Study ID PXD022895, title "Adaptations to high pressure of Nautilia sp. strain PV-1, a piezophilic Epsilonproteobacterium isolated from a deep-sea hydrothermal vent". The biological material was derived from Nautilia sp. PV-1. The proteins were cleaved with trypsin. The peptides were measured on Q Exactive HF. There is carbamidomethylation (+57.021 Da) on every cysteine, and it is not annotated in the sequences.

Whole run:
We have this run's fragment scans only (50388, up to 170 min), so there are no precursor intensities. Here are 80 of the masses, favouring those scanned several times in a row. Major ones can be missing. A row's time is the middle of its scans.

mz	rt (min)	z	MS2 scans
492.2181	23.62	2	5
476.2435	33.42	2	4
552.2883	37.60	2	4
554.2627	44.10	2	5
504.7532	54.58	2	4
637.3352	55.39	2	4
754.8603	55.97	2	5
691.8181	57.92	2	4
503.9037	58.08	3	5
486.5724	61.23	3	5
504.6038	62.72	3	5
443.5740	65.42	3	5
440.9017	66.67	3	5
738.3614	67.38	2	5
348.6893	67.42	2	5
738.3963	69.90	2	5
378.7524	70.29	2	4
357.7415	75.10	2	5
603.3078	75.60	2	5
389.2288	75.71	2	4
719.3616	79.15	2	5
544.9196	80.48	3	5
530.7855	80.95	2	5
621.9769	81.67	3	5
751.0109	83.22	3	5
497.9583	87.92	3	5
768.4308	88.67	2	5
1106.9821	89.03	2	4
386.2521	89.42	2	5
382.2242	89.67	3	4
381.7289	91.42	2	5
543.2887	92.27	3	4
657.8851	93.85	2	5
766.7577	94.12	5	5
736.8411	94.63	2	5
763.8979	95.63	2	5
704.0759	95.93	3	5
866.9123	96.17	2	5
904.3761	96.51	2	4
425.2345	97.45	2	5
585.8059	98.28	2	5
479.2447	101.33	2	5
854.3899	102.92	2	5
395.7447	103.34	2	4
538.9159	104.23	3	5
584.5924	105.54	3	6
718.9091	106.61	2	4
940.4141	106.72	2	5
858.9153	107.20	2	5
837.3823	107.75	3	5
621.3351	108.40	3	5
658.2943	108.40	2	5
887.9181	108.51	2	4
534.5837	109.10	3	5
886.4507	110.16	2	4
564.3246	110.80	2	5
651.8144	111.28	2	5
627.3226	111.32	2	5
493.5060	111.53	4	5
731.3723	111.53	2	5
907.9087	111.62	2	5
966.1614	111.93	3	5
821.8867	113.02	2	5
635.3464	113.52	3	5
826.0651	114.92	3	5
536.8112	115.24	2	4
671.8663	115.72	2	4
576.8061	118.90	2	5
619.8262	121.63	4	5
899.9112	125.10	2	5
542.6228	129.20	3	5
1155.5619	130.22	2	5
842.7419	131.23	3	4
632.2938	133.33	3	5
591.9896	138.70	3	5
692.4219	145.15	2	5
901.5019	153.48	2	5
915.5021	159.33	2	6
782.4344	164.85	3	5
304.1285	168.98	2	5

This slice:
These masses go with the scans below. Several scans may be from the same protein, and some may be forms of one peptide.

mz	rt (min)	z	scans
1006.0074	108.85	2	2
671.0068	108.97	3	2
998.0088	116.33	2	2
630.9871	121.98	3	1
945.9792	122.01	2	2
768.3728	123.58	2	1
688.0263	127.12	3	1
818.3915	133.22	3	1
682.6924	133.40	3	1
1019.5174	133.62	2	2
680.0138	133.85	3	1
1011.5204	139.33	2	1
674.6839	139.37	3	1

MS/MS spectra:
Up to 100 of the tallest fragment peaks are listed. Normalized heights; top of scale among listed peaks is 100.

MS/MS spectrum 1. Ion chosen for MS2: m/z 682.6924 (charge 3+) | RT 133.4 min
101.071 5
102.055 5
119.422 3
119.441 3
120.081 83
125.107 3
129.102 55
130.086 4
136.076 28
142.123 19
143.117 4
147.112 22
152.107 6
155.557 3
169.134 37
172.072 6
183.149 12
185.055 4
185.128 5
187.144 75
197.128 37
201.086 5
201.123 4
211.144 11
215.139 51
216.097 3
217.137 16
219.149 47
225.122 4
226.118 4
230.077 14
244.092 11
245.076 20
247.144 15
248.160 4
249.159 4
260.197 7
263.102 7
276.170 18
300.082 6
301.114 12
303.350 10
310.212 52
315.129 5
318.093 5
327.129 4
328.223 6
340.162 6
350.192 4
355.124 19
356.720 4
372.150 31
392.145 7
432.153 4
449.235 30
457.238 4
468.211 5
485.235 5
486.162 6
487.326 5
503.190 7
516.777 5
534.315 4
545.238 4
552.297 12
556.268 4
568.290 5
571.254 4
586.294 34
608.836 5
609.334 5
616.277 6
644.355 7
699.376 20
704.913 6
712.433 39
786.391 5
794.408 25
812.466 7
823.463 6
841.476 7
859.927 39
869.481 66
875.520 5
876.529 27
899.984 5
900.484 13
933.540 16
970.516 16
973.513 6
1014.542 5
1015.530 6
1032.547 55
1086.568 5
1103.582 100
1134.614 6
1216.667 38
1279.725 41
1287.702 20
Peptide candidates:
- LTLMGNEAIAYGLLHSNTK	near certain, 99%
Annotated peaks:
imm. E 102.055
y1-H2O 129.102
y1-NH3 130.086
imm. Y 136.076
y1 147.112
GN internal 172.072
AI internal 185.128
a2 187.144
b2-H2O 197.128
EA internal 201.086
b2 215.139
NT internal 216.097
y4++ 225.122
NE internal 244.092
y2 248.160
GNE internal 301.114
b3-H2O 310.212
NEA internal 315.129
b3 328.223
y6++ 350.192
GNEA internal 372.150
MGNE internal 432.153
y4 449.235
y9++ 516.777
y10++ 552.297
y5 586.294
y11++ 608.836
y11++ isotope 609.334
y12++ 644.355
y6 699.376
y15++ 794.408
y7 812.466
y16++ 859.927
y8 869.481
y9 1032.547
y10 1103.582
y11 1216.667
y12 1287.702

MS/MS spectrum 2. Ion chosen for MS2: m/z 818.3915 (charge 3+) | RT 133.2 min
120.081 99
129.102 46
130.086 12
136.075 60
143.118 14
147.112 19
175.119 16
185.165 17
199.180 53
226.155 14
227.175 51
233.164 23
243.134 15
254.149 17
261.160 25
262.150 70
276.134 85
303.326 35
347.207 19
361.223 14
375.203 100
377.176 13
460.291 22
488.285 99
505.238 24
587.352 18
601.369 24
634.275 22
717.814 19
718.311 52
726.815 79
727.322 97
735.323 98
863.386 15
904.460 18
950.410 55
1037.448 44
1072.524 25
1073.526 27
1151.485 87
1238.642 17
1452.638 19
Peptide candidates:
- GAFVLIVADDPGFNSSQTEQDSR	near certain, 99%
Annotated peaks:
imm. F 120.081
y1 175.119
LI-CO internal 199.180
LI internal 227.175
y2 262.150
b3 276.134
a4 347.207
b4 375.203
y3 377.176
a5 460.291
b5 488.285
y4 505.238
b6 601.369
y5 634.275
y13-H2O++ 717.814
y6-NH3 718.311
y13++ 726.815
y13++ isotope 727.322
y6 735.323
y7 863.386
y8 950.410
y9 1037.448
y10 1151.485
y13 1452.638

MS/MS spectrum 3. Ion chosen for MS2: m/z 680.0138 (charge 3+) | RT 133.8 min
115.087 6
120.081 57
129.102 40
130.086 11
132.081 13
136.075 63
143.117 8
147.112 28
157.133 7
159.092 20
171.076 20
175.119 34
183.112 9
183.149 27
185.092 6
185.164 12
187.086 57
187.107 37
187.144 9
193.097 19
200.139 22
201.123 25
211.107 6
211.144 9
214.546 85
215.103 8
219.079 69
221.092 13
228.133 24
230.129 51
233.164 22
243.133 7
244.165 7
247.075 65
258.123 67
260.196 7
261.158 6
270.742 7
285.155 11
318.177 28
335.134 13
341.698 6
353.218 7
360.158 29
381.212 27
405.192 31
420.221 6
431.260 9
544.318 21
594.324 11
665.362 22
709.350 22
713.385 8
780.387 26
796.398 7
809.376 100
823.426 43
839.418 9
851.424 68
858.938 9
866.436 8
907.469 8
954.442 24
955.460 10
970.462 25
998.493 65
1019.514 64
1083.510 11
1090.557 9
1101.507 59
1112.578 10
Peptide candidates:
- QVGLNVASDALM[Oxidation]SASFIGNK	very likely, 90%
Annotated peaks:
imm. F 120.081
y1-H2O 129.102
y1-NH3 130.086
y1 147.112
a2 200.139
b2-NH3 211.107
b2 228.133
y2 261.158
b3 285.155
y3 318.177
b4-NH3 381.212
y4 431.260
b6-NH3 594.324
y6 665.362
y8 823.426
b9-H2O 866.436
y9 970.462
precursor++ 1019.514

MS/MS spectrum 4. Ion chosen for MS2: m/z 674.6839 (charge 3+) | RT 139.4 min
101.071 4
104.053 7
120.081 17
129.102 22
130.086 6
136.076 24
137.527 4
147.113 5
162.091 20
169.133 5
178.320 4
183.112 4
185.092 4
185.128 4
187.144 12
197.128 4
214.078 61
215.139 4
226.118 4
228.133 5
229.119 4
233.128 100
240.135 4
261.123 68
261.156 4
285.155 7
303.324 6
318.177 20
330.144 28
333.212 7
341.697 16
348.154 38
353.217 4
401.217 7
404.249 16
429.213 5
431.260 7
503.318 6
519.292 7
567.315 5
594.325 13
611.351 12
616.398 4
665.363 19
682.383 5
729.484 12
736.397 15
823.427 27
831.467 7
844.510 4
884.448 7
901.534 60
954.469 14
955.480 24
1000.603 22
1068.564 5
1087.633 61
Compared with scan 3, the neutral mass is about 15.99 Da lighter. Shared peaks include that scan's b2, b3, y1, y2, y3, y4, y6 and y8. Moved by the same mass: scan 3's y9 to 954.469.
Peptide candidates:
- QVGLNVASDALMSASFIGNK	near certain, 99%
Annotated peaks:
a1 101.071
imm. M 104.053
imm. F 120.081
y1-H2O 129.102
y1-NH3 130.086
y1 147.113
b2 228.133
y2 261.156
b3 285.155
y3 318.177
y4 431.260
b6-NH3 594.325
b6 611.351
y6 665.363
b7 682.383
y7 736.397
y8 823.427
b9 884.448
y9 954.469
b10 955.480
b11 1068.564

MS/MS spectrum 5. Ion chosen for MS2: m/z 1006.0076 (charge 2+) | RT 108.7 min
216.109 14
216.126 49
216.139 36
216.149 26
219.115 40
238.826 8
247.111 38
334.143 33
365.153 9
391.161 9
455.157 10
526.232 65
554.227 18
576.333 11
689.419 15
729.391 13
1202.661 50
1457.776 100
Peptide candidates:
- M[Oxidation]VSGYPGTPSSEILTTVQK	very likely, 90%
Annotated peaks:
a2 219.115
b2 247.111
b3 334.143
b4 391.161
a5 526.232
b5 554.227
y5 576.333
y6 689.419
y14++ 729.391
y11 1202.661
y14 1457.776

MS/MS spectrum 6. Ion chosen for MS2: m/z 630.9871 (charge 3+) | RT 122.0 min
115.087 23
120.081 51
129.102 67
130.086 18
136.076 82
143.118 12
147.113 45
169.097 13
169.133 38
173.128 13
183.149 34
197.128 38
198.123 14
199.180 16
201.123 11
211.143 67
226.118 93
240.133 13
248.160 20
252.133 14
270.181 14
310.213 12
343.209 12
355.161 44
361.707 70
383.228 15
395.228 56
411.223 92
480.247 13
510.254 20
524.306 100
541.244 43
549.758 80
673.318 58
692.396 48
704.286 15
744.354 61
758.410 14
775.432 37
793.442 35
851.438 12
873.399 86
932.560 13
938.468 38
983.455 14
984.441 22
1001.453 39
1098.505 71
Peptide candidates:
- IPVVDPATPQEAYDFTK	near certain, 99%
Annotated peaks:
imm. F 120.081
y1-H2O 129.102
y1-NH3 130.086
imm. Y 136.076
y1 147.113
PA internal 169.097
PV-CO internal 169.133
a2 183.149
PV internal 197.128
PQ-CO internal 198.123
b2 211.143
PQ internal 226.118
y2 248.160
b3 310.213
PQE internal 355.161
y3 395.228
PVVD internal 411.223
y4 510.254
b5 524.306
y9-NH3++ 541.244
y9++ 549.758
y5 673.318
b7 692.396
PQEAYD internal 704.286
y6 744.354
b8-H2O 775.432
b8 793.442
y7 873.399
y8-H2O 983.455
y8 1001.453
y9 1098.505

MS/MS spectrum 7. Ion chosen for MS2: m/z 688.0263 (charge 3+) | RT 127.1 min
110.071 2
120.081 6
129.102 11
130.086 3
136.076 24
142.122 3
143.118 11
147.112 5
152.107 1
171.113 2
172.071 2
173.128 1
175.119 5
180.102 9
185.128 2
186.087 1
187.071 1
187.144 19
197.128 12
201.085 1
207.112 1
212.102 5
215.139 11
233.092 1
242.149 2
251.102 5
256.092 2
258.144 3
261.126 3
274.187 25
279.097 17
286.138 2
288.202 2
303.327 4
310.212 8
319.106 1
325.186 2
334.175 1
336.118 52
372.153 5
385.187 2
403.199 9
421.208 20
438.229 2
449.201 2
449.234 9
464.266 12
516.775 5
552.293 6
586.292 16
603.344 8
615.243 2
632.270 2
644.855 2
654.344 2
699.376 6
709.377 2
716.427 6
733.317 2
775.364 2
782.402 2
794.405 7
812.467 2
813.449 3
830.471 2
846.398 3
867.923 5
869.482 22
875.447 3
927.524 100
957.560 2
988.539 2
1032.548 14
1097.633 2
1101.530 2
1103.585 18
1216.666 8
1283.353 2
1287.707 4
Compared with scan 1, this peptide measures about 16.00 Da heavier. The peaks in common include scan 1's y8, y9, y9++, y10, y10++, y11, y12 and y15++. Moved by the same mass, divided by the ion's charge: scan 1's y16++ to 867.923.
Peptide candidates:
- LTLM[Oxidation]GNEAIAYGLLHSNTK	near certain, 99%
Annotated peaks:
imm. H 110.071
y1-H2O 129.102
y1-NH3 130.086
imm. Y 136.076
y1 147.112
a2 187.144
b2-H2O 197.128
b2 215.139
b3-H2O 310.212
M[Oxidation]GN internal 319.106
YGL internal 334.175
GNEA internal 372.153
y4 449.234
y9++ 516.775
y10++ 552.293
y5 586.292
y6 699.376
b7 775.364
b8-CH4SO 782.402
y15++ 794.405
y7 812.467
b8 846.398
y16++ 867.923
y8 869.482
y9 1032.548
y10 1103.585
y11 1216.666
y12 1287.707

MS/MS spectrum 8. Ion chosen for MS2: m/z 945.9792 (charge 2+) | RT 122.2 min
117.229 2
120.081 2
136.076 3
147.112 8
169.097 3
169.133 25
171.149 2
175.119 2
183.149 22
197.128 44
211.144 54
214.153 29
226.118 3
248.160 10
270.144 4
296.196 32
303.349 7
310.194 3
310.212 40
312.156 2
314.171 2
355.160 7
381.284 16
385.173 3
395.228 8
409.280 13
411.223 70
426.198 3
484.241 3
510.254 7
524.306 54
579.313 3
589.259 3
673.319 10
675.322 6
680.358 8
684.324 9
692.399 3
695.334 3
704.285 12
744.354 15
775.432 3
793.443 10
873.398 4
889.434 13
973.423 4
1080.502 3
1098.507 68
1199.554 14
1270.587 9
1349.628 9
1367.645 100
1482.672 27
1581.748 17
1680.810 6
Same neutral mass as scan 6, in a different charge state and at about the same time. The peaks in common include that scan's y1, y2, y3, y4, y5, y6, y7 and y9.
Peptide candidates:
- IPVVDPATPQEAYDFTK	near certain, 99%
Annotated peaks:
imm. F 120.081
imm. Y 136.076
y1 147.112
PA internal 169.097
PV-CO internal 169.133
a2 183.149
PV internal 197.128
b2 211.144
PQ internal 226.118
y2 248.160
PAT internal 270.144
PVV internal 296.196
b3 310.212
VDP internal 312.156
VVD internal 314.171
PQE internal 355.160
a4 381.284
DPAT internal 385.173
y3 395.228
b4 409.280
PVVD internal 411.223
PQEA internal 426.198
y4 510.254
b5 524.306
PVVDPA internal 579.313
PQEAY internal 589.259
y5 673.319
y12-H2O++ 675.322
y12++ 684.324
b7 692.399
PQEAYD internal 704.285
y6 744.354
b8-H2O 775.432
b8 793.443
y7 873.398
y16++ 889.434
y9-H2O 1080.502
y9 1098.507
y10 1199.554
y11 1270.587
y12-H2O 1349.628
y12 1367.645
y13 1482.672
y14 1581.748
y15 1680.810

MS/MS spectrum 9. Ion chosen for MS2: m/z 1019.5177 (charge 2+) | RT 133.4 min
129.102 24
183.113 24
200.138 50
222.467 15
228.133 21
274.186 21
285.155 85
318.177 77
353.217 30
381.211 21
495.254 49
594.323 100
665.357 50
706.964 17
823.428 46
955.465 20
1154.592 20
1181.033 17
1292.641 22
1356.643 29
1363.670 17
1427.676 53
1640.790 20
The same neutral mass as scan 3, at another charge and at about the same time. Shared peaks include that scan's b2, b3, y3, y6 and y8.
Peptide candidates:
- QVGLNVASDALM[Oxidation]SASFIGNK	near certain, 99%
Annotated peaks:
y1-H2O 129.102
a2 200.138
b2 228.133
b3 285.155
y3 318.177
b4-NH3 381.211
b5-NH3 495.254
b6-NH3 594.323
y6 665.357
y8 823.428
y11 1154.592
y13-CH4SO 1292.641
y13 1356.643
y14 1427.676
y16 1640.790

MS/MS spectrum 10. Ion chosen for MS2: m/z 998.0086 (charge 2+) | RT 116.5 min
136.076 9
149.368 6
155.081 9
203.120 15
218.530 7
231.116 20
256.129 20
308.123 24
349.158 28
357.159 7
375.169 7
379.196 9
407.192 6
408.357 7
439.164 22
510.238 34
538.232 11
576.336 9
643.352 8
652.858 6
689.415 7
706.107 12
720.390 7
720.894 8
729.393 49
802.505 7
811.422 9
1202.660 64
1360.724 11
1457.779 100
Compared with scan 5, the neutral mass is about 16.00 Da lighter. Recurring here: scan 5's y5, y6, y11, y14 and y14++. Shifted by that mass: that scan's b2 to 231.116, b4 to 375.169, b5 to 538.232.
Peptide candidates:
- MVSGYPGTPSSEILTTVQK	very likely, 90%
Annotated peaks:
imm. Y 136.076
PG internal 155.081
a2 203.120
b2 231.116
PGT internal 256.129
SGY internal 308.123
b4-H2O 357.159
b4 375.169
VSGY internal 407.192
a5 510.238
b5 538.232
y5 576.336
y12-H2O++ 643.352
y6 689.415
y14-H2O++ 720.390
y14-H2O++ isotope 720.894
y14++ 729.393
y7 802.505
y11 1202.660
y13 1360.724
y14 1457.779

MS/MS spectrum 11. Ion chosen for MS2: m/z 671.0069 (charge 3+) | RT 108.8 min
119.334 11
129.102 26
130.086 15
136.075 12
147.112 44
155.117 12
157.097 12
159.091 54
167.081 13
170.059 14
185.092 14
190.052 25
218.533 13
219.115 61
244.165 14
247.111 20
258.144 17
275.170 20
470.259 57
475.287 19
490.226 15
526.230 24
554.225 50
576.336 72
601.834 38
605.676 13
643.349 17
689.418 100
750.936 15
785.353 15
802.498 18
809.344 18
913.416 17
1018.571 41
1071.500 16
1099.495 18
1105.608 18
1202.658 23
The same neutral mass as scan 5, in a different charge state and at about the same time. Recurring here: that scan's b2, b5, y5, y6 and y11.
Peptide candidates:
- M[Oxidation]VSGYPGTPSSEILTTVQK	near certain, 99%
Annotated peaks:
y1-H2O 129.102
y1-NH3 130.086
imm. Y 136.075
y1 147.112
PS-CO internal 157.097
PS-H2O internal 167.081
PS internal 185.092
a2 219.115
b2 247.111
y2-NH3 258.144
y2 275.170
y4 475.287
b5-CH4SO 490.226
a5 526.230
b5 554.225
y5 576.336
y11++ 601.834
y12-H2O++ 643.349
y6 689.418
y7 802.498
b8 809.344
y9 1018.571
y10 1105.608
y11 1202.658

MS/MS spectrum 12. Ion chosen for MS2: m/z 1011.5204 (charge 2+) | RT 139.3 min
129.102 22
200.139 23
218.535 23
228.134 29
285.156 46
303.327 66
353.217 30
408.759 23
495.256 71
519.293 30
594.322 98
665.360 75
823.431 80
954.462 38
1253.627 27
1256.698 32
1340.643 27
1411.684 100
Same neutral mass as scan 4, in a different charge state and at about the same time. Recurring here: that scan's b2, b3, y6, y8 and y9.
Peptide candidates:
- QVGLNVASDALMSASFIGNK	very likely, 90%
Annotated peaks:
y1-H2O 129.102
a2 200.139
b2 228.134
b3 285.156
b5-NH3 495.256
b6-NH3 594.322
y6 665.360
y8 823.431
y9 954.462
y12 1253.627
y13 1340.643
y14 1411.684

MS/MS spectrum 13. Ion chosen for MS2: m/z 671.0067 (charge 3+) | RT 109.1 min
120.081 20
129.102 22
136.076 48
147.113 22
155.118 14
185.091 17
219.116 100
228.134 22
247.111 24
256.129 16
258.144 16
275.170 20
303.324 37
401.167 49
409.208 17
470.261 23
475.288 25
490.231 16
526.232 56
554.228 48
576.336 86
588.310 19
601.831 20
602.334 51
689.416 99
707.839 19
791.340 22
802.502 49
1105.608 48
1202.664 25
Same precursor as scan 11 and at about the same time. Recurring here: that scan's y2, y4, y5, y6, y7, y10, y11 and y11++.
Peptide candidates:
- M[Oxidation]VSGYPGTPSSEILTTVQK	near certain, 99%
Annotated peaks:
y1-H2O 129.102
imm. Y 136.076
y1 147.113
PS internal 185.091
a2 219.116
VQ internal 228.134
b2 247.111
PGT internal 256.129
y2-NH3 258.144
y2 275.170
PSSE internal 401.167
y4 475.288
b5-CH4SO 490.231
a5 526.232
b5 554.228
y5 576.336
y11++ 601.831
y6 689.416
b8-H2O 791.340
y7 802.502
y10 1105.608
y11 1202.664

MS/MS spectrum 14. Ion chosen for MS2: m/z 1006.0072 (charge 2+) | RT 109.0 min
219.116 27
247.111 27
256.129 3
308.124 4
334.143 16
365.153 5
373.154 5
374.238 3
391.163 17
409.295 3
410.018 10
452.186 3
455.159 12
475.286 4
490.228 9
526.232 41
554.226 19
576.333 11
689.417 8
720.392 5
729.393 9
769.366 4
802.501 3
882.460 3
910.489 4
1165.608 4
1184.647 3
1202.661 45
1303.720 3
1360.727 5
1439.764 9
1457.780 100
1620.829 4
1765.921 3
Same precursor as scan 5 and at about the same time. Shared peaks include that scan's b3, b4, b5, y5, y6, y11, y14 and y14++.
Peptide candidates:
- M[Oxidation]VSGYPGTPSSEILTTVQK	near certain, 99%
Annotated peaks:
a2 219.116
b2 247.111
PGT internal 256.129
SGY internal 308.124
b3 334.143
b4-H2O 373.154
y3 374.238
b4 391.163
y4 475.286
b5-CH4SO 490.228
a5 526.232
b5 554.226
y5 576.333
y6 689.417
y14-H2O++ 720.392
y14++ 729.393
y7 802.501
y11-H2O 1184.647
y11 1202.661
y13 1360.727
y14-H2O 1439.764
y14 1457.780
y15 1620.829

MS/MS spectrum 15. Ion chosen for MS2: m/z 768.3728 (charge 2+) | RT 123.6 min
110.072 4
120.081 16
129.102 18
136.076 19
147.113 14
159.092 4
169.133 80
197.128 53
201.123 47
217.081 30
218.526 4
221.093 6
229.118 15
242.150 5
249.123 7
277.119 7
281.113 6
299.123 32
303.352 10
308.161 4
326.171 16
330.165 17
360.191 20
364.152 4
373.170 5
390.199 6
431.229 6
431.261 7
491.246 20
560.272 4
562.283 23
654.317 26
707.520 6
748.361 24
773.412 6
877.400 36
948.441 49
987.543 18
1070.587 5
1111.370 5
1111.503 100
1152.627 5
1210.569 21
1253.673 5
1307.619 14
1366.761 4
Peptide candidates:
- DLPVYAEWATNEK	near certain, 99%
Annotated peaks:
y1-H2O 129.102
imm. Y 136.076
y1 147.113
imm. W 159.092
PV-CO internal 169.133
PV internal 197.128
a2 201.123
b2 229.118
b3-H2O 308.161
b3 326.171
PVY internal 360.191
YAE internal 364.152
y3-NH3 373.170
y3 390.199
PVYA internal 431.229
y4 491.246
PVYAE internal 560.272
y5 562.283
y11++ 654.317
y6 748.361
y7 877.400
y8 948.441
y9 1111.503
y10 1210.569
y11 1307.619

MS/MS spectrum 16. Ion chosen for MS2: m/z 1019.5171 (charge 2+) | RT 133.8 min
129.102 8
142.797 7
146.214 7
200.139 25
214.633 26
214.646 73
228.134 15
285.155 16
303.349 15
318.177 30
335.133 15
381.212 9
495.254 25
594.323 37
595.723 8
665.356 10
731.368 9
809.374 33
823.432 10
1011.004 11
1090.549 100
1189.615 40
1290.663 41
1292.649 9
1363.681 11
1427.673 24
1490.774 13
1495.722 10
Same neutral mass as scan 3, at another charge and at about the same time. The peaks in common include that scan's b2, b3, y3, y6 and y8.
Peptide candidates:
- QVGLNVASDALM[Oxidation]SASFIGNK	very likely, 90%
Annotated peaks:
y1-H2O 129.102
a2 200.139
b2 228.134
b3 285.155
y3 318.177
b4-NH3 381.212
b5-NH3 495.254
b6-NH3 594.323
y6 665.356
y8 823.432
precursor-NH3++ 1011.004
y13-CH4SO 1292.649
y14-CH4SO 1363.681
y14 1427.673

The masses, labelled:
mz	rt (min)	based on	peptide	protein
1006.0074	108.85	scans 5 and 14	M[Oxidation]VSGYPGTPSSEILTTVQK	Indolepyruvate oxidoreductase subunit IorA (B9L9T4)
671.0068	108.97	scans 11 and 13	M[Oxidation]VSGYPGTPSSEILTTVQK	Indolepyruvate oxidoreductase subunit IorA (B9L9T4)
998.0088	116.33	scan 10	MVSGYPGTPSSEILTTVQK	Indolepyruvate oxidoreductase subunit IorA (B9L9T4)
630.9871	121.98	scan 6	IPVVDPATPQEAYDFTK	Indolepyruvate oxidoreductase subunit IorA (B9L9T4)
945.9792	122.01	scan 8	IPVVDPATPQEAYDFTK	Indolepyruvate oxidoreductase subunit IorA (B9L9T4)
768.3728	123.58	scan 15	DLPVYAEWATNEK	Indolepyruvate oxidoreductase subunit IorA (B9L9T4)
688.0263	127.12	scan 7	LTLM[Oxidation]GNEAIAYGLLHSNTK	Indolepyruvate oxidoreductase subunit IorA (B9L9T4)
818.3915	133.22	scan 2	GAFVLIVADDPGFNSSQTEQDSR	Indolepyruvate oxidoreductase subunit IorA (B9L9T4)
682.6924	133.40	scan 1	LTLMGNEAIAYGLLHSNTK	Indolepyruvate oxidoreductase subunit IorA (B9L9T4)
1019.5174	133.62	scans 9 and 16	QVGLNVASDALM[Oxidation]SASFIGNK	Indolepyruvate oxidoreductase subunit IorA (B9L9T4)
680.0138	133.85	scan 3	QVGLNVASDALM[Oxidation]SASFIGNK	Indolepyruvate oxidoreductase subunit IorA (B9L9T4)
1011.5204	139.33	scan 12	QVGLNVASDALMSASFIGNK	Indolepyruvate oxidoreductase subunit IorA (B9L9T4)
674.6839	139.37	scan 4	QVGLNVASDALMSASFIGNK	Indolepyruvate oxidoreductase subunit IorA (B9L9T4)

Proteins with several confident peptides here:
- Scans 1, 2, 3, 4, 5, 6, 7, 8, 9, 10, 11, 12, 13, 14, 15 and 16: 6 peptides of Indolepyruvate oxidoreductase subunit IorA (NAMH_0992, B9L9T4, Nautilia profundicola). These scans cover residues 3-40, 44-56, 78-120 and 128-144 of its 600 residues.